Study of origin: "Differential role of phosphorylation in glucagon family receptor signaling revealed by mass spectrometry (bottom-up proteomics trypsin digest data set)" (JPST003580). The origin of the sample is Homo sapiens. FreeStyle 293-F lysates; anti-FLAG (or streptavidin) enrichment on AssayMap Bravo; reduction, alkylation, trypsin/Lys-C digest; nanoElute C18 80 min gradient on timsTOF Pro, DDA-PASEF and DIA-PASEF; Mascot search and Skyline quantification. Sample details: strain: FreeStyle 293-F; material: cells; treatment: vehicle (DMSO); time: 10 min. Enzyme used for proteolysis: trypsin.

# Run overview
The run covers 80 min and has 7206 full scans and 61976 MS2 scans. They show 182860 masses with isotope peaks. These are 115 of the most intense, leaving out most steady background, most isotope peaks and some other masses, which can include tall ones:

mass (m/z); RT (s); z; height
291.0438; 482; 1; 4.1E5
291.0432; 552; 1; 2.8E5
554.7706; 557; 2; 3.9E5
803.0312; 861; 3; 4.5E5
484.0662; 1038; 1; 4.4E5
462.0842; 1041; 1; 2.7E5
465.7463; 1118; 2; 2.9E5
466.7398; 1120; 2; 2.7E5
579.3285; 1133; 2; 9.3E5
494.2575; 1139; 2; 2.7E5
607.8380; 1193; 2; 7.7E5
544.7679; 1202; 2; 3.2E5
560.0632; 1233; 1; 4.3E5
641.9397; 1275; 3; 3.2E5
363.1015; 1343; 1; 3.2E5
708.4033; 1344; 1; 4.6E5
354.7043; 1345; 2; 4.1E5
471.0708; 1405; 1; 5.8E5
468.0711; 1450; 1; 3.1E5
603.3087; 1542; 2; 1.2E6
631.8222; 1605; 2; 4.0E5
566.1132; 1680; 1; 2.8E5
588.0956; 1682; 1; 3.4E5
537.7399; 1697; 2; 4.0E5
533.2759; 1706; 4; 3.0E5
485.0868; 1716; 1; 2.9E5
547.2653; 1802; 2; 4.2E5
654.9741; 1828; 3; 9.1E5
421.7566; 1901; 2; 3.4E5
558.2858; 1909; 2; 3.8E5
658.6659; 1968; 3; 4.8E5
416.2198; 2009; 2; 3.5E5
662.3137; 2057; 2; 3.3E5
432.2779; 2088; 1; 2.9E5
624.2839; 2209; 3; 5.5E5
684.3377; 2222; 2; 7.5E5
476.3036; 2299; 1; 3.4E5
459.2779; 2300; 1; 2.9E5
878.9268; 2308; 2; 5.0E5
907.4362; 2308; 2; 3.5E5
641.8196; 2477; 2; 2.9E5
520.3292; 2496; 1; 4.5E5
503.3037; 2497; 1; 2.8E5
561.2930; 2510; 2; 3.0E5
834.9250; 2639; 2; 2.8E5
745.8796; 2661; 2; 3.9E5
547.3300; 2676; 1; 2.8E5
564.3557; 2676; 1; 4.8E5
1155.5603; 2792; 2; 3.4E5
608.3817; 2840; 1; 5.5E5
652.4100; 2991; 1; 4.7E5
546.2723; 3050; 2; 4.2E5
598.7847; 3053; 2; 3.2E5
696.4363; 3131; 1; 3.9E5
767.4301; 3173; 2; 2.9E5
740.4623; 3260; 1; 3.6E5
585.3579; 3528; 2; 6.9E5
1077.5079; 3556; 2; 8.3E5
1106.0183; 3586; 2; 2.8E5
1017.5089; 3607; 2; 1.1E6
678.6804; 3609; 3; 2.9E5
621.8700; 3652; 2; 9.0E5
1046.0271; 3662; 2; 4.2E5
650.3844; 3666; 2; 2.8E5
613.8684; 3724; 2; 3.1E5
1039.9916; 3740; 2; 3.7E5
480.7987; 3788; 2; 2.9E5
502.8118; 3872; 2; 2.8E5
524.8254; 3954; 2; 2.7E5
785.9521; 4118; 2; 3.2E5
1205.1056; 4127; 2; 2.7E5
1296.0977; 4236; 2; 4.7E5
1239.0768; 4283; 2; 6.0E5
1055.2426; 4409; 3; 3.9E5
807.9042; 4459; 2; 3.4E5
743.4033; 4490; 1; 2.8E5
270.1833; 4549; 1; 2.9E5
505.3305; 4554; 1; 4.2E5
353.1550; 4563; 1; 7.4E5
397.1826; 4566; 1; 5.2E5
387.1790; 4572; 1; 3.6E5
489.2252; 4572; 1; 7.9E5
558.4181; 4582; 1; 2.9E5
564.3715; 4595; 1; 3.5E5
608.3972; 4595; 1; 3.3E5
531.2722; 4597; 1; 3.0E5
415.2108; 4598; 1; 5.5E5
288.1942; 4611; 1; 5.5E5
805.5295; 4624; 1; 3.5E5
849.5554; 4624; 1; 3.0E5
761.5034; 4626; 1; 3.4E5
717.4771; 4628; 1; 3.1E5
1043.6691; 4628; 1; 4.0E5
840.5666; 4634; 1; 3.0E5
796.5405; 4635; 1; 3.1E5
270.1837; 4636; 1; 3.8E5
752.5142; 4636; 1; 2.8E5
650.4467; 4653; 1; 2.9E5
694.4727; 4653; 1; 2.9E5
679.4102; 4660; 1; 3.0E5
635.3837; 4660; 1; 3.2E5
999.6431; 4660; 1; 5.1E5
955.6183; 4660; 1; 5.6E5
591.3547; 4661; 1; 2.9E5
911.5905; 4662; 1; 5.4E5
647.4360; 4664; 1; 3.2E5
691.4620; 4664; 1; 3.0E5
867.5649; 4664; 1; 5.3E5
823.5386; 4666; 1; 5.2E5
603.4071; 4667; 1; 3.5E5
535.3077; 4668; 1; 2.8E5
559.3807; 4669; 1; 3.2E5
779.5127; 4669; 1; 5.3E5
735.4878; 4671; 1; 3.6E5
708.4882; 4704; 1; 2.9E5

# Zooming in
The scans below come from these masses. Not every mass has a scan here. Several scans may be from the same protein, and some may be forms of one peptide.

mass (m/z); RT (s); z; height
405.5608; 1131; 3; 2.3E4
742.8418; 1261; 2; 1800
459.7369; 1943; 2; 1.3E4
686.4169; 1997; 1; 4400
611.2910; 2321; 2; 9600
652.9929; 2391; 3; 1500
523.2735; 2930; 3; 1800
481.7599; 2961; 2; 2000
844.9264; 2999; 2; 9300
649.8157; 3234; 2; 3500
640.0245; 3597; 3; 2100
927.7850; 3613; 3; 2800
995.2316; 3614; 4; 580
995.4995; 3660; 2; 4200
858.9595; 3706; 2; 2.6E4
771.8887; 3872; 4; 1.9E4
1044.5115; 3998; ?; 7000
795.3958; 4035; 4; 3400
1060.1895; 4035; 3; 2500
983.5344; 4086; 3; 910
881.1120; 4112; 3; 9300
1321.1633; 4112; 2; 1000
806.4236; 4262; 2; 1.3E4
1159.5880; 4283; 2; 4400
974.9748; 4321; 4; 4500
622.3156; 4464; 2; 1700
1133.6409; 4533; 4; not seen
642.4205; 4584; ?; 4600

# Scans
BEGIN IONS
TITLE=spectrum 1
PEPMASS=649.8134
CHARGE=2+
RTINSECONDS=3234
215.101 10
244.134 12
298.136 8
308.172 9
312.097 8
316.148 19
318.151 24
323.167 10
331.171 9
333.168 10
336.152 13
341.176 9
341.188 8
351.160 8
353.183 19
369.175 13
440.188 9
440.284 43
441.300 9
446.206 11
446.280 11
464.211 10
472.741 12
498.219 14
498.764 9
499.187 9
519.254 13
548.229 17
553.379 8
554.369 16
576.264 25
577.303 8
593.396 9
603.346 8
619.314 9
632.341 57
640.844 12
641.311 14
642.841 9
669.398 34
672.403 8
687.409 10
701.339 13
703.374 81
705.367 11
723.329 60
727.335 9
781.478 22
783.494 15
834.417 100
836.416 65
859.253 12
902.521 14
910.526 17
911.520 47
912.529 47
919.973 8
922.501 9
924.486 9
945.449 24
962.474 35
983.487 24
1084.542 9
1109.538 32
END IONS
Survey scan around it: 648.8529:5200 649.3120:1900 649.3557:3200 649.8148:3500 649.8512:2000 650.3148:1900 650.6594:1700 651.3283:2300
Leading candidate: DVTFLFNEEGK 0.90
Source protein: E3 ubiquitin-protein ligase UBR4 (UBR4, Q5T4S7)
Peak labels: 215.101 is b2; 298.136 is b3-H2O; 316.148 is b3; 576.264 is y5; 641.311 is p-NH3²⁺; 705.367 is b6-H2O; 723.329 is y6; 836.416 is y7; 983.487 is y8; 1084.542 is y9
Likely also present: TSFQMAGEWLK (2+, m/z 649.31): 446.280 is y3; 464.211 is b4; 632.341 is y5; 703.374 is y6; 834.417 is y7; 962.474 is y8

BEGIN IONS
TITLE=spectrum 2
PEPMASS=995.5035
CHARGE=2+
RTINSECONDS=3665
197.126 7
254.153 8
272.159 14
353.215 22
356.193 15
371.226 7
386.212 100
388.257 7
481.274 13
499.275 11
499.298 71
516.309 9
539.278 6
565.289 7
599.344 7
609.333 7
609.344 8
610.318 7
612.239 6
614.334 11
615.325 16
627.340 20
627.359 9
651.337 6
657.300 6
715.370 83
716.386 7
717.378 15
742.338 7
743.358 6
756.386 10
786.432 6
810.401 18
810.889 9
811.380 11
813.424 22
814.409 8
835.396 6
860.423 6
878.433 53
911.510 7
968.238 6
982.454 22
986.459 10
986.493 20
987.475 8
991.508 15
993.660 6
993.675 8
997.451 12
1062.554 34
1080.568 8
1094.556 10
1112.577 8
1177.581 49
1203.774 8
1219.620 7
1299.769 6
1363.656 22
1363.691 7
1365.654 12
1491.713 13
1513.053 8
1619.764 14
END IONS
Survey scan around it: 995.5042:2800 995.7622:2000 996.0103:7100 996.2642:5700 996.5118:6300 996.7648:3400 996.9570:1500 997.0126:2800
Leading candidate: GLTVQQWDALYTDLPNR 0.99
Source protein: Phosphoacetylglucosamine mutase (PGM3, O95394)
Peak labels: 254.153 is b3-H2O; 272.159 is b3; 353.215 is b4-H2O; 356.193 is VQQ internal; 371.226 is b4; 386.212 is y3; 481.274 is b5-H2O; 499.298 is y4; 609.333 is b6-H2O; 610.318 is b6-NH3; 614.334 is y5; 627.340 is b6; 715.370 is y6; 810.401 is y13²⁺; 813.424 is b7; 860.423 is y7-H2O; 878.433 is y7; 982.454 is b9-NH3; 986.493 is p-H2O²⁺; 991.508 is y8; 1062.554 is y9; 1094.556 is b10-H2O; 1112.577 is b10; 1177.581 is y10; 1363.656 is y11; 1491.713 is b13; 1619.764 is y13

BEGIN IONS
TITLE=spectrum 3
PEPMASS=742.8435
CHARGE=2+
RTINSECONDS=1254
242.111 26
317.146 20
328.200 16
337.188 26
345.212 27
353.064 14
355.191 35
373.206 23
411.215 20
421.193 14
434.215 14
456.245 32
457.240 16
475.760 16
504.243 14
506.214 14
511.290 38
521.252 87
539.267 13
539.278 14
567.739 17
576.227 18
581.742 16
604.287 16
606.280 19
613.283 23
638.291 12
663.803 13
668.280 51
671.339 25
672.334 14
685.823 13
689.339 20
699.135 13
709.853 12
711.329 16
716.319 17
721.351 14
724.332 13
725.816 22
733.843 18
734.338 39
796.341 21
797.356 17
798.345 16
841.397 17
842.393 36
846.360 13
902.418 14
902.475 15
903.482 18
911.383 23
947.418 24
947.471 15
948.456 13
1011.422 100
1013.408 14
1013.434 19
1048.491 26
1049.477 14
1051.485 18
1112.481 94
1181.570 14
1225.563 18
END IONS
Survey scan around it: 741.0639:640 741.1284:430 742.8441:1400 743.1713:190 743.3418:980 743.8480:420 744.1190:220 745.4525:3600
Leading candidate: TGTLTTNQM(ox)SVC(cam)R 0.99
Source protein: Sarcoplasmic/endoplasmic reticulum calcium ATPase 2 (ATP2A2, P16615) (or a close relative)
Peak labels: 242.111 is b3-H2O; 317.146 is TTN internal; 345.212 is a4; 355.191 is b4-H2O; 373.206 is b4; 434.215 is y3; 456.245 is b5-H2O; 506.214 is y8²⁺; 521.252 is y4; 604.287 is y10-H2O²⁺; 613.283 is y10²⁺; 663.803 is y11²⁺; 668.280 is y5; 671.339 is b7-H2O; 689.339 is b7; 733.843 is p-H2O²⁺; 734.338 is p-NH3²⁺; 796.341 is y6; 947.418 is b9-NH3; 1011.422 is y8; 1051.485 is b10; 1112.481 is y9; 1225.563 is y10

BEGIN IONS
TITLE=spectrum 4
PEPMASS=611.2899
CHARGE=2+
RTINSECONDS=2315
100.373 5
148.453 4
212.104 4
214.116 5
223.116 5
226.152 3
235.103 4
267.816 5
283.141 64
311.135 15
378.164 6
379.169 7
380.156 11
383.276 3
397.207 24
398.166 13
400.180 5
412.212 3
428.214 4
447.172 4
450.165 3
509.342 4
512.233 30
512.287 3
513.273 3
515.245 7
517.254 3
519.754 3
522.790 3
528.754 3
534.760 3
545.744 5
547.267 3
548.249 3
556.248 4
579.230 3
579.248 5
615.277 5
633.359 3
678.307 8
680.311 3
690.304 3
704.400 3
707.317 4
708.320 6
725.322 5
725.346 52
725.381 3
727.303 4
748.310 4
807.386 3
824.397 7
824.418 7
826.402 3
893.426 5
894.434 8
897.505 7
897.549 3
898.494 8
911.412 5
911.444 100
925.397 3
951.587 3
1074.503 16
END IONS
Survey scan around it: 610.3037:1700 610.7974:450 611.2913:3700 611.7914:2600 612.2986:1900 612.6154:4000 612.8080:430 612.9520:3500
Leading candidate: FYSVNVDYSK 0.99
Source protein: Cytochrome c oxidase subunit NDUFA4 (NDUFA4, O00483)
Peak labels: 214.116 is VN internal; 283.141 is a2; 311.135 is b2; 378.164 is VDY internal; 380.156 is b3-H2O; 397.207 is y3; 398.166 is b3; 428.214 is VNVD internal; 512.233 is y4; 528.754 is y9-H2O²⁺; 708.320 is y6-NH3; 725.346 is y6; 807.386 is y7-NH3; 824.418 is y7; 893.426 is y8-H2O; 911.444 is y8; 1074.503 is y9

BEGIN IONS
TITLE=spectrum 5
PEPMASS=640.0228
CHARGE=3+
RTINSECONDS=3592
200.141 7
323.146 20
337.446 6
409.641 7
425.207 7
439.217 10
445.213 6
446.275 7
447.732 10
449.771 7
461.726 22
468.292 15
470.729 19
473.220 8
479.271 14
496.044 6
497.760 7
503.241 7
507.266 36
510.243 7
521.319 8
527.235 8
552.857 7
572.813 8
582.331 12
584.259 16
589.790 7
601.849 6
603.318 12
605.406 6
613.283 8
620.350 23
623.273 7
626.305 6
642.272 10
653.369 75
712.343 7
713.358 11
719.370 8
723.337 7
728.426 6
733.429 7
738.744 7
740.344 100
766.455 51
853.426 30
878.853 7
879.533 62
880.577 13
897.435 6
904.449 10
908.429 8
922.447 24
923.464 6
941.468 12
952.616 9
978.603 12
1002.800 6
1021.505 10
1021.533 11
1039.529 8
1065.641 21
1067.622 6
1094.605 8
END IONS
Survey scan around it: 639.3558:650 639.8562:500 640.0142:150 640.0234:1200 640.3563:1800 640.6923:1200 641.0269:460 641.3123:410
Leading candidate: no reliable match

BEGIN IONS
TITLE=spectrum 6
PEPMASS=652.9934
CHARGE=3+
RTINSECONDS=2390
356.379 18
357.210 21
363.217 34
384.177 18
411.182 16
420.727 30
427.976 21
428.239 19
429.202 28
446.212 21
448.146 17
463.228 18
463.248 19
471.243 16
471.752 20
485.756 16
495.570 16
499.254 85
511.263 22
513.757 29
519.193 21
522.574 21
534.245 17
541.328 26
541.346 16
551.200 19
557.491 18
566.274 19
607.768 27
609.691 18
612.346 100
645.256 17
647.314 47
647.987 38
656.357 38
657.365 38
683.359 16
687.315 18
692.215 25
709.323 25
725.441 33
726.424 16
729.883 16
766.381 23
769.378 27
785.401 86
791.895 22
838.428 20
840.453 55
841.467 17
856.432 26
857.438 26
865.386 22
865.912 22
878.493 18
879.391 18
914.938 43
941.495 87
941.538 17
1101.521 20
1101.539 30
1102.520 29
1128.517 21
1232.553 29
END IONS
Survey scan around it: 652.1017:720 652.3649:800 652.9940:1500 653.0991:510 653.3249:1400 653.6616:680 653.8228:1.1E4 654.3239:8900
Leading candidate: KVEALDEAC(cam)TDLLSHQK 0.99
Source protein: Phosphorylase b kinase regulatory subunit alpha, skeletal muscle isoform (PHKA1, P46020)
Peak labels: 357.210 is b3; 363.217 is y6²⁺; 420.727 is y7²⁺; 448.146 is AC(cam)TD internal; 499.254 is y4; 541.328 is b5; 607.768 is b11-H2O²⁺; 612.346 is y5; 647.314 is p-NH3³⁺; 656.357 is b6; 725.441 is y6; 785.401 is b7; 791.895 is y14-H2O²⁺; 838.428 is b8-H2O; 840.453 is y7; 856.432 is b8; 857.438 is b8 M+1; 865.386 is y15²⁺; 914.938 is y16²⁺; 941.495 is y8; 1101.539 is y9; 1232.553 is b11

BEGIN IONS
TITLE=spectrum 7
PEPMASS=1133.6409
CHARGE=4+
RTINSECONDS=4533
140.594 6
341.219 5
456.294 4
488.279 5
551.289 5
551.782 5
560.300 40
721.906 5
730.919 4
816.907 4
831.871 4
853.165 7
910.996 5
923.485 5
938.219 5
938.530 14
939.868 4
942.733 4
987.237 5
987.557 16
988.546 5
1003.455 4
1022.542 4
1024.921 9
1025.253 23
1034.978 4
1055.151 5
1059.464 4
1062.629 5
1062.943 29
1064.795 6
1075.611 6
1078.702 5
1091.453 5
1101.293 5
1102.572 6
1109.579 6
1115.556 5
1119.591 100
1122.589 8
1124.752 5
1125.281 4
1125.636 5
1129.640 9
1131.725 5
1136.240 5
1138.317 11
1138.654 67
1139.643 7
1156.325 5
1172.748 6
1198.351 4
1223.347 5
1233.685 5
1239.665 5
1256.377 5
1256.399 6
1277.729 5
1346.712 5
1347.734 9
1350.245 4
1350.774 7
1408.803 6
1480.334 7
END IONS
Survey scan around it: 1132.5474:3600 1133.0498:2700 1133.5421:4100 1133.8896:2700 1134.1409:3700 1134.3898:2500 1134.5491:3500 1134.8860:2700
Leading candidate: WVIPELIGHTIVTVLLLMSLHWFIFLLNLPVATWNIYR 0.60; else something unlisted 0.40
Source protein: Protein cornichon homolog 4 (CNIH4, Q9P003), if the peptide is right
Peak labels: 341.219 is LLN internal; 551.289 is y9-H2O²⁺; 551.782 is y9-NH3²⁺; 560.300 is y9²⁺; 721.906 is y12-NH3²⁺; 923.485 is y7; 938.219 is b24³⁺; 987.237 is b25³⁺; 1022.542 is y8; 1024.921 is b26³⁺; 1025.253 is b26³⁺ M+1; 1062.629 is b27³⁺; 1102.572 is y9-NH3; 1119.591 is y9; 1138.317 is b29³⁺; 1346.712 is y11; 1350.245 is b23²⁺; 1480.334 is b25²⁺

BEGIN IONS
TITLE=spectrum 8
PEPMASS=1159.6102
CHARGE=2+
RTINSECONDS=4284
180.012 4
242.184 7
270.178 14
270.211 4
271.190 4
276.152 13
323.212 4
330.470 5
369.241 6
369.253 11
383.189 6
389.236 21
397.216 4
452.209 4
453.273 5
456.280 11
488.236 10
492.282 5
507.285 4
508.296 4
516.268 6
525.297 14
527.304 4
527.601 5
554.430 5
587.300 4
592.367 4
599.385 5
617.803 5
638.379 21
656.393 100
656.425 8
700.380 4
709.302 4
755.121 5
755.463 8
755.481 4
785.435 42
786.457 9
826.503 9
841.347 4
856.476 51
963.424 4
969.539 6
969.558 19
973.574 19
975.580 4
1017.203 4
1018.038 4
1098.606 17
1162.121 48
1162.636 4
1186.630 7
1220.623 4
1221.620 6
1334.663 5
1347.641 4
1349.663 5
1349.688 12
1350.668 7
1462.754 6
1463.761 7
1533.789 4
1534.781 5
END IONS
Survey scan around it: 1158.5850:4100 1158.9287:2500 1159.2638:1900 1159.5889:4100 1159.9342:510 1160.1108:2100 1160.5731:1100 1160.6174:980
Leading candidate: (cam)-LVVSSLEALESC(cam)FAVGPIIEK 0.75; else something unlisted 0.25
Source protein: E3 ubiquitin-protein ligase UBR4 (UBR4, Q5T4S7), if the peptide is right
Peak labels: 242.184 is a2; 270.178 is b2; 276.152 is y2; 369.253 is b3; 389.236 is y3; 456.280 is b4; 525.297 is b5-H2O; 599.385 is y5; 638.379 is b6-H2O; 656.393 is b6; 755.463 is y7; 785.435 is b7; 826.503 is y8; 856.476 is b8; 969.558 is b9; 973.574 is y9; 1098.606 is b10; 1220.623 is y11; 1221.620 is y11 M+1; 1349.688 is y12; 1462.754 is y13; 1463.761 is y13 M+1; 1533.789 is y14; 1534.781 is y14 M+1

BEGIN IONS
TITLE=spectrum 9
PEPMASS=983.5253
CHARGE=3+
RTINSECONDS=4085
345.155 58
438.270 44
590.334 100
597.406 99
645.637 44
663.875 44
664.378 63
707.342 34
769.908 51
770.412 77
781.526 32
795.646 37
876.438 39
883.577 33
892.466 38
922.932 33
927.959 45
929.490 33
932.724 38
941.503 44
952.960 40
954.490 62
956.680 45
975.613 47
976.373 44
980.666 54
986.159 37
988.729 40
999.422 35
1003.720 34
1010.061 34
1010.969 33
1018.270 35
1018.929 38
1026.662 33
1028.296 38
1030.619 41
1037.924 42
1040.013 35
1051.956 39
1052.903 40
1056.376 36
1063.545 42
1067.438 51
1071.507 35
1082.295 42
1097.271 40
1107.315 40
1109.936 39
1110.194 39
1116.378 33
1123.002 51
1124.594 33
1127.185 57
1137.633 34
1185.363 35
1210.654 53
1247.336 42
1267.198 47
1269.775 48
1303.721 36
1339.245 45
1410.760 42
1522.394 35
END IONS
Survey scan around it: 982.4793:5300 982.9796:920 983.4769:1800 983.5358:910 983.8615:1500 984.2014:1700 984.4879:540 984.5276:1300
Leading candidate: C(cam)IAALISSRPDLLPDFHC(cam)TLAPVLIR 0.90
Source protein: Cullin-associated NEDD8-dissociated protein 2 (CAND2, O75155)
Peak labels: 345.155 is b3; 590.334 is y10²⁺; 597.406 is y5; 663.875 is y11²⁺; 664.378 is y11²⁺ M+1; 769.908 is y13²⁺; 770.412 is y13²⁺ M+1; 781.526 is y7; 1210.654 is y21²⁺; 1267.198 is y22²⁺; 1410.760 is b13

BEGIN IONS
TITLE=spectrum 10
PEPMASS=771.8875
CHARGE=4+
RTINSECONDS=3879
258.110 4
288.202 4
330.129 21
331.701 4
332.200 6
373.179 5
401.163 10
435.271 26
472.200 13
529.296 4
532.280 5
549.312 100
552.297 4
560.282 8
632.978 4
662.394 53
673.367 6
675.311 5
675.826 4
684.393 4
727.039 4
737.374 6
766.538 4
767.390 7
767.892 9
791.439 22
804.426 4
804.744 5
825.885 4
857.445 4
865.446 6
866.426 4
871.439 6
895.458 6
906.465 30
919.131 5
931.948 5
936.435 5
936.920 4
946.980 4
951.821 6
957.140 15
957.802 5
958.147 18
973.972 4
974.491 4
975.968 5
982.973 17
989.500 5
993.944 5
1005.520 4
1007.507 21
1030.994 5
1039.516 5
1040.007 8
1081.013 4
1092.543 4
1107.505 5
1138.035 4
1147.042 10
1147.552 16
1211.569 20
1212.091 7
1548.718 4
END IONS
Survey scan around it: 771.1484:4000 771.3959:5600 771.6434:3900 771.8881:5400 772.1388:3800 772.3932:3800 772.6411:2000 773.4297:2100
Leading candidate: DVDAAYMNKVELQAKADTLTDEINFLR as its M+1 isotope 0.90
Source protein: Keratin, type II cytoskeletal 6A (KRT6A, P02538) (or a close relative), a common contaminant
Peak labels: 288.202 is y2; 330.129 is b3; 331.701 is y5²⁺; 332.200 is y5²⁺ M+1; 401.163 is b4; 435.271 is y3; 472.200 is b5; 532.280 is y4-NH3; 549.312 is y4; 552.297 is y9-NH3²⁺; 662.394 is y5; 675.311 is b12²⁺; 767.390 is p-NH3⁴⁺; 791.439 is y6; 871.439 is y22³⁺; 906.465 is y7; 931.948 is b17²⁺; 957.140 is y25³⁺; 973.972 is b18-NH3²⁺; 989.500 is y8-H2O; 1007.507 is y8; 1081.013 is b20-NH3²⁺; 1107.505 is b10; 1138.035 is b21-H2O²⁺; 1147.042 is b21²⁺; 1147.552 is b21²⁺ M+1; 1211.569 is b22²⁺; 1548.718 is b14

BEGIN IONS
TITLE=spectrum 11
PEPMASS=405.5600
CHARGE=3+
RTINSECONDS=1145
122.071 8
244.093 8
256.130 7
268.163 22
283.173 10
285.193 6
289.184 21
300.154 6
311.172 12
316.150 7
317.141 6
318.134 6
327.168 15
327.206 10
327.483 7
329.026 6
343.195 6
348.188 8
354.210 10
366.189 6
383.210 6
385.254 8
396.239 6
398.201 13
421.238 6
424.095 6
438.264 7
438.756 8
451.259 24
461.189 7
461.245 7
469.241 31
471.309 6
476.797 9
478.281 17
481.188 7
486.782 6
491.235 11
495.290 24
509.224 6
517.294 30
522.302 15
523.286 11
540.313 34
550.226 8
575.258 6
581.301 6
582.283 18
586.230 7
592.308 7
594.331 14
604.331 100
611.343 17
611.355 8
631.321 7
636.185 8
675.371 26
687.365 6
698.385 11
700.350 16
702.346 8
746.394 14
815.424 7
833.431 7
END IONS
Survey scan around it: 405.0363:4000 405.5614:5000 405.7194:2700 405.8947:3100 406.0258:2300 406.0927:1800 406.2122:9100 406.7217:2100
Leading candidate: (cam)-VKPSAASIDAAK 0.70; else something unlisted 0.30
Source protein: Streptavidin (P22629, Streptomyces avidinii), a common contaminant, if the peptide is right
Peak labels: 256.130 is PSA internal; 268.163 is b2-NH3; 285.193 is b2; 289.184 is y3; 300.154 is IDA internal; 316.150 is SID internal; 327.168 is PSAA internal; 343.195 is AASI internal; 451.259 is b4-H2O; 517.294 is y5; 522.302 is b5-H2O; 523.286 is b5-NH3; 540.313 is b5; 594.331 is b6-NH3; 604.331 is y6; 611.355 is b6; 675.371 is y7; 698.385 is b7; 746.394 is y8; 815.424 is y9-H2O; 833.431 is y9

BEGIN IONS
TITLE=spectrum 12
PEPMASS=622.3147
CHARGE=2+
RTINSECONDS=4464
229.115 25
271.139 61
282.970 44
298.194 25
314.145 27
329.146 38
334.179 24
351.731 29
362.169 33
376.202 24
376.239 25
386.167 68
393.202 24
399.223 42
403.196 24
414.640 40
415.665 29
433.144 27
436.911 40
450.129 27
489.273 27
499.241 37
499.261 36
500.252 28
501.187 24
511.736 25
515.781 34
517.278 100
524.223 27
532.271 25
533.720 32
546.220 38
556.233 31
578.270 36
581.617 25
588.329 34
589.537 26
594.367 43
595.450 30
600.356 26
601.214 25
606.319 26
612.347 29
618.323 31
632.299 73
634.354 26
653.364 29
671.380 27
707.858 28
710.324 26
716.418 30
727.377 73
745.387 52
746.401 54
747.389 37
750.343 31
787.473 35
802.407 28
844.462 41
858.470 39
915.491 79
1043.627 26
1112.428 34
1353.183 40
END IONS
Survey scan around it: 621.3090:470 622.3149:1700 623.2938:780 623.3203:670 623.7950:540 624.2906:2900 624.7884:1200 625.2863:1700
Leading candidate: AAQFVDLLGYF 0.99
Source protein: E3 ubiquitin-protein ligase UBR4 (UBR4, Q5T4S7)
Peak labels: 271.139 is b3; 329.146 is y2; 362.169 is FVD internal; 386.167 is y3; 399.223 is DLLG internal; 499.261 is y4; 500.252 is b5-NH3; 517.278 is b5; 612.347 is y5; 632.299 is b6; 727.377 is y6; 745.387 is b7; 858.470 is b8; 915.491 is b9

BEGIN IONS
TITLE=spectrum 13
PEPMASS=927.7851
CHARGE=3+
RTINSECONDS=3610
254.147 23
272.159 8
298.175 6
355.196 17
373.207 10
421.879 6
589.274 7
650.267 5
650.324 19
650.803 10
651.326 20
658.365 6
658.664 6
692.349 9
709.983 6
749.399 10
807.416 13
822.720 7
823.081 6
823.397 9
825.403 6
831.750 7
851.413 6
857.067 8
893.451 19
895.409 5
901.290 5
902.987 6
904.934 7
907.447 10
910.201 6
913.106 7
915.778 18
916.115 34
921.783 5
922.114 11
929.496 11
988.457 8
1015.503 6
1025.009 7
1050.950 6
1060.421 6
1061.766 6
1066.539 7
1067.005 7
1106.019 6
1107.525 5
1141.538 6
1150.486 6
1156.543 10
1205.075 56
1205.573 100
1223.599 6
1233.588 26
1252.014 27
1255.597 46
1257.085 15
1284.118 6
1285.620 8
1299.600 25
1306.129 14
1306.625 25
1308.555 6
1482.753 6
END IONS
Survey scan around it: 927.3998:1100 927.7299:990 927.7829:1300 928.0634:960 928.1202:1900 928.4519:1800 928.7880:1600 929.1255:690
Leading candidate: (cam)-LTTPTYGDLNHLVSATM(ox)SGVTTC(cam)LR 0.85; else something unlisted 0.15
Source protein: Tubulin beta chain (TUBB, P07437) (or a close relative)
Peak labels: 254.147 is b2-H2O; 272.159 is b2; 355.196 is b3-H2O; 373.207 is b3; 650.324 is y5; 692.349 is b12²⁺; 749.399 is y6; 893.451 is y8; 921.783 is p-H2O³⁺; 922.114 is p-NH3³⁺; 988.457 is b18²⁺; 1015.503 is y19-H2O²⁺; 1066.539 is b20²⁺; 1106.019 is y20²⁺; 1141.538 is y10; 1156.543 is y21²⁺; 1205.075 is y22²⁺; 1205.573 is y22²⁺ M+1; 1223.599 is y23-CH4SO²⁺; 1255.597 is y23²⁺; 1299.600 is y12; 1306.129 is y24²⁺; 1306.625 is y24²⁺ M+1; 1482.753 is b13

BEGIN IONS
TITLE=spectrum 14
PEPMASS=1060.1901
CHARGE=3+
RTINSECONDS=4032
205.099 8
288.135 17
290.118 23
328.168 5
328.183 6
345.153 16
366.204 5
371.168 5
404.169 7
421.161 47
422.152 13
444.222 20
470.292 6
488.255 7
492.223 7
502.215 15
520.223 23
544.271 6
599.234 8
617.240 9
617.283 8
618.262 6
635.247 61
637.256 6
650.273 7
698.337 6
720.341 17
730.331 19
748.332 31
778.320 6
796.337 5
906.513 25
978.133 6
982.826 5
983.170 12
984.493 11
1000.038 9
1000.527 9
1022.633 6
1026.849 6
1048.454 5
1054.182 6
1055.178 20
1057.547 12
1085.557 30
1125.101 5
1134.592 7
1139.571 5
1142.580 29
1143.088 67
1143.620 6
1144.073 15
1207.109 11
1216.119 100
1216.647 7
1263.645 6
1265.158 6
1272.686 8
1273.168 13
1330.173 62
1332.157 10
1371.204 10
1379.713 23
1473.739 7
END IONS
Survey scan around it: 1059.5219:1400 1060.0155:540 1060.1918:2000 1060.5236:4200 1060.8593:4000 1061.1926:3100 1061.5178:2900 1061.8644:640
Leading candidate: TMGMVDIFNGDADLSGMTGSRGLVLSGVLHK 0.90
Source protein: Serpin B3 (SERPINB3, P29508)
Peak labels: 205.099 is a2; 288.135 is GMV internal; 290.118 is b3; 328.183 is VDI internal; 421.161 is b4; 502.215 is b5-H2O; 520.223 is b5; 617.240 is b6-H2O; 635.247 is b6; 720.341 is a7; 730.331 is b7-H2O; 748.332 is b7; 906.513 is y18²⁺; 982.826 is y29³⁺; 1022.633 is y10; 1048.454 is b10-H2O; 1054.182 is p-H2O³⁺; 1085.557 is y22²⁺; 1142.580 is y23²⁺; 1143.088 is y23²⁺ M+1; 1207.109 is y24-H2O²⁺; 1216.119 is y24²⁺; 1263.645 is y25-H2O²⁺; 1272.686 is y25²⁺; 1330.173 is y26²⁺; 1371.204 is y27-NH3²⁺; 1379.713 is y27²⁺; 1473.739 is y29²⁺

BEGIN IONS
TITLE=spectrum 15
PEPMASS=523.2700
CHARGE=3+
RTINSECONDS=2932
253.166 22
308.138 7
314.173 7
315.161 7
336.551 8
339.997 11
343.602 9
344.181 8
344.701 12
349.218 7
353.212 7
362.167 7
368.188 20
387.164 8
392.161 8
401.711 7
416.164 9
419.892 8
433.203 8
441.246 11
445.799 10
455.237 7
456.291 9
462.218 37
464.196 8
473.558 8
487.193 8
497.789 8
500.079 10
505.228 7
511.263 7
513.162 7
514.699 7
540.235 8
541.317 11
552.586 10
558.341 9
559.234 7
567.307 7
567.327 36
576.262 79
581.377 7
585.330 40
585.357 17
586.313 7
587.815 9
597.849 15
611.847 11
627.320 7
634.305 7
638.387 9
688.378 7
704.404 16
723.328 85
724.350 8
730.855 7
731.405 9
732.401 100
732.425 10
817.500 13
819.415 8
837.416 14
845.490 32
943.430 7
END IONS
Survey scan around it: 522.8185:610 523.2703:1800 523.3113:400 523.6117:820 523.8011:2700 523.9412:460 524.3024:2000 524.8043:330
Against scan 1, this peptide measures about 269.18 Da heavier. Recurring here: that scan's y5 and y6. Moved by the same mass: that scan's b3 to 585.330 (b5 here).
Leading candidate: IRDVTFLFNEEGK 0.90
Source protein: E3 ubiquitin-protein ligase UBR4 (UBR4, Q5T4S7)
Peak labels: 253.166 is b2-NH3; 315.161 is y3-H2O; 362.167 is y6²⁺; 368.188 is b3-NH3; 462.218 is y4; 559.234 is y5-NH3; 567.327 is b5-H2O; 576.262 is y5; 585.330 is b5; 704.404 is a6; 723.328 is y6; 732.401 is b6; 845.490 is b7

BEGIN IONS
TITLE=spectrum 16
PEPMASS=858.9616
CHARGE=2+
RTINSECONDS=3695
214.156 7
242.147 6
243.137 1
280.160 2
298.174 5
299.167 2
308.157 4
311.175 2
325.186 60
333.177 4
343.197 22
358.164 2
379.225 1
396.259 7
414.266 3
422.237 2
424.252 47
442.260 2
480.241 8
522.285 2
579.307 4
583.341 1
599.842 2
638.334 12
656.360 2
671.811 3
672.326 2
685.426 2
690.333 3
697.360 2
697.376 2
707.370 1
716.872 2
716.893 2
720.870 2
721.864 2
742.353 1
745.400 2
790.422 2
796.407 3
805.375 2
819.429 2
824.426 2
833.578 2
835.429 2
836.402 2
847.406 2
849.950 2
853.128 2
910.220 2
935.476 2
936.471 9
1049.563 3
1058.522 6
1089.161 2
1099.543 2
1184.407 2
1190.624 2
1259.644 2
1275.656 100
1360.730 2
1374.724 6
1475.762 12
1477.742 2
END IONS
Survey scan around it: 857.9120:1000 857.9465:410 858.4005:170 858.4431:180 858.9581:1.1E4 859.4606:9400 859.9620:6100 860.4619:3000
Leading candidate: (cam)-ALTVPELTQQVFDAK 0.70; else something unlisted 0.30
Source protein: Tubulin beta chain (TUBB, P07437), if the peptide is right
Peak labels: 214.156 is a2; 242.147 is b2; 298.174 is TVP internal; 325.186 is b3-H2O; 333.177 is y3; 343.197 is b3; 424.252 is b4-H2O; 442.260 is b4; 480.241 is y4; 579.307 is y5; 638.334 is y11²⁺; 690.333 is y6-NH3; 707.370 is y6; 835.429 is y7; 849.950 is p-H2O²⁺; 936.471 is y8; 1049.563 is y9; 1275.656 is y11; 1374.724 is y12; 1475.762 is y13

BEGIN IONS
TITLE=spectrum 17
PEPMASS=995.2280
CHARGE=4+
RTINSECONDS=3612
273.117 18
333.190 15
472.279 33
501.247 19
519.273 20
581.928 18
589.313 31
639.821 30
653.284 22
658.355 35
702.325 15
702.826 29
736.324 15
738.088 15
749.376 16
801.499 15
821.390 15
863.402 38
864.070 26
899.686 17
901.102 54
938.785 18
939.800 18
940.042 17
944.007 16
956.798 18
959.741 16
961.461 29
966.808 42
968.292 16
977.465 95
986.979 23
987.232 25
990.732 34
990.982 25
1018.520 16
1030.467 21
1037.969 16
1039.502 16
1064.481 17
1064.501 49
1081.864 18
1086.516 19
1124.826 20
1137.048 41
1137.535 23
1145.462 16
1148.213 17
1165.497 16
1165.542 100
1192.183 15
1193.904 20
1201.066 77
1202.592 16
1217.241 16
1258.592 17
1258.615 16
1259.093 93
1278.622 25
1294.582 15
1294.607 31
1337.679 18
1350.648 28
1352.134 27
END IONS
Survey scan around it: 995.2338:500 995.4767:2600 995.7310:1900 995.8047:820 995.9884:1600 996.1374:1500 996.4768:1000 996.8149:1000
Leading candidate: NAHSATTWSGQYVGGAEARINTQWLLTSGTTEANAWK 0.90
Source protein: Streptavidin (P22629, Streptomyces avidinii), a common contaminant
Peak labels: 273.117 is SGQ internal; 333.190 is y2; 501.247 is y4-NH3; 589.313 is y5; 639.821 is y12²⁺; 702.325 is b13²⁺; 977.465 is y9; 990.732 is p-H2O⁴⁺; 990.982 is p-NH3⁴⁺; 1064.501 is y10; 1086.516 is b21²⁺; 1137.048 is b22²⁺; 1165.542 is y11; 1201.066 is b23²⁺; 1278.622 is y12; 1337.679 is y25²⁺; 1350.648 is b25²⁺

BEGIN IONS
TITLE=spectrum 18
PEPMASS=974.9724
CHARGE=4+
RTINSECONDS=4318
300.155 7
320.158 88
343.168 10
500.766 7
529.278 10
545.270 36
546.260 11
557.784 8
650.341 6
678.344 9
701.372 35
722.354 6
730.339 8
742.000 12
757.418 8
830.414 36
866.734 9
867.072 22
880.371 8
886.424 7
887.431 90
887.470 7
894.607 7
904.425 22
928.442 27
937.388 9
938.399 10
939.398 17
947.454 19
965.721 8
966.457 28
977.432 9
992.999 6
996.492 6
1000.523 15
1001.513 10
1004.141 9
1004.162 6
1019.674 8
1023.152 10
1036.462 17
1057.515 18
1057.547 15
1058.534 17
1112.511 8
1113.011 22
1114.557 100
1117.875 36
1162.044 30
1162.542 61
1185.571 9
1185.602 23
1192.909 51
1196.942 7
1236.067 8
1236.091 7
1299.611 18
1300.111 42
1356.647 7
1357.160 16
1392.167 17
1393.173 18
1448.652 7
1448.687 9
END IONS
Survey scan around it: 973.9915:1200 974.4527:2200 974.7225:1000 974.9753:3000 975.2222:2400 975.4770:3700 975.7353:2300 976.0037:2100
Leading candidate: VYAEADSQ(deam)ESADHLAHEVSLAVFQLAGGIGERPQPGF 0.60; else VYAEADSQESADHLAHEVSLAVFQLAGGIGERPQPGF as its M+1 isotope 0.05; else something unlisted 0.35
The 1 Da shift has two readings: isotope or deamidation.
Source protein: Phosphoacetylglucosamine mutase (PGM3, O95394), if the peptide is right
Peak labels under the best match: 300.155 is IGE internal; 320.158 is y3; 500.766 is y9²⁺; 529.278 is y10²⁺; 545.270 is y5; 557.784 is y11²⁺; 701.372 is y6; 830.414 is y7; 867.072 is b24³⁺; 887.431 is y8; 928.442 is b26³⁺; 947.454 is b27³⁺; 966.457 is b28³⁺; 977.432 is b18²⁺; 1000.523 is y9; 1004.162 is b29³⁺; 1023.152 is b30³⁺; 1057.547 is y10; 1113.011 is b21²⁺; 1114.557 is y11; 1162.542 is b22²⁺; 1185.602 is y12; 1236.067 is b23²⁺; 1300.111 is b24²⁺; 1356.647 is b25²⁺; 1357.160 is b25²⁺ M+1; 1392.167 is b26²⁺

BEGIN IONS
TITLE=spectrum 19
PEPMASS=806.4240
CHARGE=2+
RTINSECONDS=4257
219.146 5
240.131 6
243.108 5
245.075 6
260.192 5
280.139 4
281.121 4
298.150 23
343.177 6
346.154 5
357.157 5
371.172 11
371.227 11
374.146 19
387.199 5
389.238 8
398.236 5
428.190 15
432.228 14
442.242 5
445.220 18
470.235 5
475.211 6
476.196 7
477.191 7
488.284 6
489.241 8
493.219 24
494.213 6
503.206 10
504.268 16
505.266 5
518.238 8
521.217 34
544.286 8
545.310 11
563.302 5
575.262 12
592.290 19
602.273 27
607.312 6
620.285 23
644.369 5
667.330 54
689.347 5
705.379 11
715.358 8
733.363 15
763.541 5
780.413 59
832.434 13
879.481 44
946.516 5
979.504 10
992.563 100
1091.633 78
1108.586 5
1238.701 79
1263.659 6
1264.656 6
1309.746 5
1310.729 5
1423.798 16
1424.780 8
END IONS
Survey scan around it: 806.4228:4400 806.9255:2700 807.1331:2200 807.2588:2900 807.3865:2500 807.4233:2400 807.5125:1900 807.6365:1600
Leading candidate: GMGGAFVLVLYDEIK 0.50; else GMGGAFVLVLYDELK 0.50
The sequence fits with Ile and with Leu.
Source protein: ADP/ATP translocase 2 (SLC25A5, P05141) (or a close relative)
Peak labels under the best match: 245.075 is DE internal; 260.192 is y2; 346.154 is a5; 371.227 is y3-H2O; 374.146 is b5; 389.238 is y3; 493.219 is a6; 503.206 is b6-H2O; 504.268 is y4; 521.217 is b6; 592.290 is a7; 602.273 is b7-H2O; 620.285 is b7; 667.330 is y5; 705.379 is a8; 715.358 is b8-H2O; 733.363 is b8; 780.413 is y6; 832.434 is b9; 879.481 is y7; 992.563 is y8; 1091.633 is y9; 1108.586 is b11; 1238.701 is y10; 1309.746 is y11; 1423.798 is y13

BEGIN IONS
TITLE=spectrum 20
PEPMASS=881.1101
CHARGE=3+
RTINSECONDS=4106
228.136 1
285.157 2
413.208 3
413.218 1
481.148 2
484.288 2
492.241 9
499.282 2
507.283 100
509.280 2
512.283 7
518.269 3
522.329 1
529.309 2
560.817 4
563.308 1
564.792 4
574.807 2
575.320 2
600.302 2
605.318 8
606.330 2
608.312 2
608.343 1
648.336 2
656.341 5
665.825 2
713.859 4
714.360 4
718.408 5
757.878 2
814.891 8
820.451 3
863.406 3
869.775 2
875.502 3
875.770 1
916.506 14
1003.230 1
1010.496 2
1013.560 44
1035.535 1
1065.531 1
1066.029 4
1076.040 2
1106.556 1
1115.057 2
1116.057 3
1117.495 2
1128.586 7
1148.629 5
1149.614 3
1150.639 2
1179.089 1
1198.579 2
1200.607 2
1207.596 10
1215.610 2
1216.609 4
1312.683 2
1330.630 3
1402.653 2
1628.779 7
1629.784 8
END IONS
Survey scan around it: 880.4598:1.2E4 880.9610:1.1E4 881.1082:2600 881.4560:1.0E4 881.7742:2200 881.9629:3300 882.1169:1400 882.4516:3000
Leading candidate: NLGQVLLHC(cam)LYDSDPPTLLETSR 0.99
Source protein: Protein SAAL1 (SAAL1, Q96ER3)
Peak labels: 228.136 is b2; 285.157 is b3; 413.218 is b4; 484.288 is a5; 492.241 is y4; 507.283 is y9²⁺; 512.283 is b5; 518.269 is b9²⁺; 522.329 is PPTLL internal; 564.792 is y10²⁺; 574.807 is b10²⁺; 605.318 is y5; 608.312 is y11²⁺; 608.343 is b6-NH3; 656.341 is b11²⁺; 665.825 is y12²⁺; 713.859 is b12²⁺; 714.360 is b12²⁺ M+1; 718.408 is y6; 814.891 is b14²⁺; 863.406 is b15²⁺; 875.502 is b8; 916.506 is y8; 1010.496 is b18-NH3²⁺; 1013.560 is y9; 1035.535 is b9; 1065.531 is y18²⁺; 1106.556 is y19-NH3²⁺; 1115.057 is y19²⁺; 1128.586 is y10; 1148.629 is b10; 1179.089 is y20²⁺; 1198.579 is y11-NH3; 1207.596 is y21²⁺; 1215.610 is y11; 1330.630 is y12; 1628.779 is b14; 1629.784 is b14 M+1

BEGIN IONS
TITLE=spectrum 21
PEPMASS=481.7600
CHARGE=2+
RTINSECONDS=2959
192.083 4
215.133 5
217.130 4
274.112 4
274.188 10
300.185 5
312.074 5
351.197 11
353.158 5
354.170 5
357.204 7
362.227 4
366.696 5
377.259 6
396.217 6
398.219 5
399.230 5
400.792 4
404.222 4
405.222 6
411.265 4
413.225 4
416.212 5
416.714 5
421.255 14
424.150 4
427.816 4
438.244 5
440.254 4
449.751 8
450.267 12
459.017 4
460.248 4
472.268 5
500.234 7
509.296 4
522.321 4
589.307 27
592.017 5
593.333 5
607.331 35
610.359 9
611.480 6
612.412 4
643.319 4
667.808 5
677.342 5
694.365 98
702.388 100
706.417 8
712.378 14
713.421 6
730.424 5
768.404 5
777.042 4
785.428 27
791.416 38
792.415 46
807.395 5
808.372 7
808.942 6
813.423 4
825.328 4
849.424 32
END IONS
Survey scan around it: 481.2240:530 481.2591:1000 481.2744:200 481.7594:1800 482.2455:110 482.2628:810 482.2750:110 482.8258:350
Leading candidate: LM(ox)LEWVR 0.95
Source protein: Protein SAAL1 (SAAL1, Q96ER3)
Peak labels: 274.188 is y2; 416.212 is y6-H2O²⁺; 589.307 is y4; 702.388 is y5; 785.428 is y6-CH4SO; 849.424 is y6

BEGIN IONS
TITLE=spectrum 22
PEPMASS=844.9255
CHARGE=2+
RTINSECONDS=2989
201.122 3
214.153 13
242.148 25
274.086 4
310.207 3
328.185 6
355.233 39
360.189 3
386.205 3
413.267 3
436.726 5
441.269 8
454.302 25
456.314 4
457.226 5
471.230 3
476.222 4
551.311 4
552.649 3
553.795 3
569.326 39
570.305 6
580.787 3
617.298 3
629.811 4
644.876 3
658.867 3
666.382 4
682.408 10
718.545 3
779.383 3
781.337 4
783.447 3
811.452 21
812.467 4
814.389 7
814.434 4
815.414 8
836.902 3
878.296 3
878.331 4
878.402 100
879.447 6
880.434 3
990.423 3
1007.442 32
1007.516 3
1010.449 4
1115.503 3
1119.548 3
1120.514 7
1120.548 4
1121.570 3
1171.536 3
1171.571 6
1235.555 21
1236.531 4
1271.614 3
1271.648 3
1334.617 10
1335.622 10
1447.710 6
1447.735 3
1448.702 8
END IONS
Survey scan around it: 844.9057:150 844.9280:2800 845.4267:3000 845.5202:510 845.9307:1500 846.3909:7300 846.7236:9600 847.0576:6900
Leading candidate: (cam)-AILVDLEPGTM(ox)DSVR 0.75; else something unlisted 0.25
Source protein: Tubulin beta chain (TUBB, P07437) (or a close relative), if the peptide is right
Peak labels: 214.153 is a2; 242.148 is b2; 328.185 is LVD internal; 355.233 is b3; 441.269 is ILVD internal; 454.302 is b4; 457.226 is VDLE internal; 551.311 is b5-H2O; 569.326 is b5; 682.408 is b6; 781.337 is y7; 811.452 is b7; 878.402 is y8; 990.423 is y9-NH3; 1007.442 is y9; 1120.514 is y10; 1235.555 is y11; 1334.617 is y12; 1335.622 is y12 M+1; 1447.710 is y13; 1448.702 is y13 M+1

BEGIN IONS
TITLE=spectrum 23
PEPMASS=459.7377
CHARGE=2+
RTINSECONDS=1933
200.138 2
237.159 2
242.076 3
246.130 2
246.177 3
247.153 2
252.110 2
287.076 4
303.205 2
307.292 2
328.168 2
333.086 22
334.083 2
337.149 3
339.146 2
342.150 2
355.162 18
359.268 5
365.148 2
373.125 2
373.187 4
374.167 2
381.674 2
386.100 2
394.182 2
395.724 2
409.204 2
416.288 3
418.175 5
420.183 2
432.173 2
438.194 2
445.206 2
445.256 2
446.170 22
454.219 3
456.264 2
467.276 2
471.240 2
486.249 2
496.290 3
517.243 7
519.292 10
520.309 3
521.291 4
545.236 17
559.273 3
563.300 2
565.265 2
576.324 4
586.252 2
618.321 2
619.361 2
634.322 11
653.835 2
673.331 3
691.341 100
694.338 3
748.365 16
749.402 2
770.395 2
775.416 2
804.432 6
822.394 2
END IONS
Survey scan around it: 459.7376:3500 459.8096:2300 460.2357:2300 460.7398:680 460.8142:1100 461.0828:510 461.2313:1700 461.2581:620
Leading candidate: (cam)-GLGDC(cam)LVK 0.75; else something unlisted 0.25
Source protein: ADP/ATP translocase 2 (SLC25A5, P05141) (or a close relative), if the peptide is right
Peak labels: 200.138 is a2; 246.177 is y2; 333.086 is GDC(cam) internal; 359.268 is y3; 373.187 is C(cam)LV internal; 446.170 is LGDC(cam) internal; 519.292 is y4; 634.322 is y5; 673.331 is y6-H2O; 691.341 is y6; 804.432 is y7

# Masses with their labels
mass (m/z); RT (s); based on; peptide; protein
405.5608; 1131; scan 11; (cam)-VKPSAASIDAAK (uncertain); Streptavidin (P22629) of Streptomyces avidinii, a contaminant, if the peptide is right
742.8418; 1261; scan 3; TGTLTTNQM(ox)SVC(cam)R; ATP2A2 (or a close relative)
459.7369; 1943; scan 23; (cam)-GLGDC(cam)LVK (uncertain); SLC25A5 (or a close relative), if the peptide is right
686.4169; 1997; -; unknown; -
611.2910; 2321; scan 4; FYSVNVDYSK; NDUFA4
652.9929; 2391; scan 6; KVEALDEAC(cam)TDLLSHQK; PHKA1
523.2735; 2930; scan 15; IRDVTFLFNEEGK; UBR4
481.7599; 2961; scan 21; LM(ox)LEWVR; SAAL1
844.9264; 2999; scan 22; (cam)-AILVDLEPGTM(ox)DSVR (uncertain); TUBB (or a close relative), if the peptide is right
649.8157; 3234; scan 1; DVTFLFNEEGK; UBR4
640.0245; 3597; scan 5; unknown; -
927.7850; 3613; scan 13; (cam)-LTTPTYGDLNHLVSATM(ox)SGVTTC(cam)LR; TUBB (or a close relative)
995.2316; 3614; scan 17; NAHSATTWSGQYVGGAEARINTQWLLTSGTTEANAWK; Streptavidin (P22629) of Streptomyces avidinii, a contaminant
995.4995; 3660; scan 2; GLTVQQWDALYTDLPNR; PGM3
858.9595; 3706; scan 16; (cam)-ALTVPELTQQVFDAK (uncertain); TUBB, if the peptide is right
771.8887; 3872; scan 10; DVDAAYMNKVELQAKADTLTDEINFLR as its M+1 isotope; KRT6A (or a close relative), a contaminant
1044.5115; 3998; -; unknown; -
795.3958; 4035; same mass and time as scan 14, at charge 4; TMGMVDIFNGDADLSGMTGSRGLVLSGVLHK; SERPINB3
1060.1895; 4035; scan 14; TMGMVDIFNGDADLSGMTGSRGLVLSGVLHK; SERPINB3
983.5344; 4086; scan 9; C(cam)IAALISSRPDLLPDFHC(cam)TLAPVLIR; CAND2
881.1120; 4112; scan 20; NLGQVLLHC(cam)LYDSDPPTLLETSR; SAAL1
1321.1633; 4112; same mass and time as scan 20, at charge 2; NLGQVLLHC(cam)LYDSDPPTLLETSR; SAAL1
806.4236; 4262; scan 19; GMGGAFVLVLYDEIK (I or L uncertain); SLC25A5 (or a close relative)
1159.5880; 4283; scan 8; (cam)-LVVSSLEALESC(cam)FAVGPIIEK (uncertain); UBR4, if the peptide is right
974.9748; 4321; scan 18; VYAEADSQ(deam)ESADHLAHEVSLAVFQLAGGIGERPQPGF (uncertain); PGM3, if the peptide is right
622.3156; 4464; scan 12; AAQFVDLLGYF; UBR4
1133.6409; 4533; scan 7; WVIPELIGHTIVTVLLLMSLHWFIFLLNLPVATWNIYR (uncertain); CNIH4, if the peptide is right
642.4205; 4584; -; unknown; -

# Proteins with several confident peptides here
- Scans 1, 12 and 15: 3 peptides of E3 ubiquitin-protein ligase UBR4 (UBR4, Q5T4S7). These scans cover residues 2046-2058 and 3465-3475 of its 5183 residues. Scan 8 may belong here too.
- Scans 20 and 21: 2 peptides of Protein SAAL1 (SAAL1, Q96ER3). These scans cover residues 136-158 and 217-223 of its 474 residues.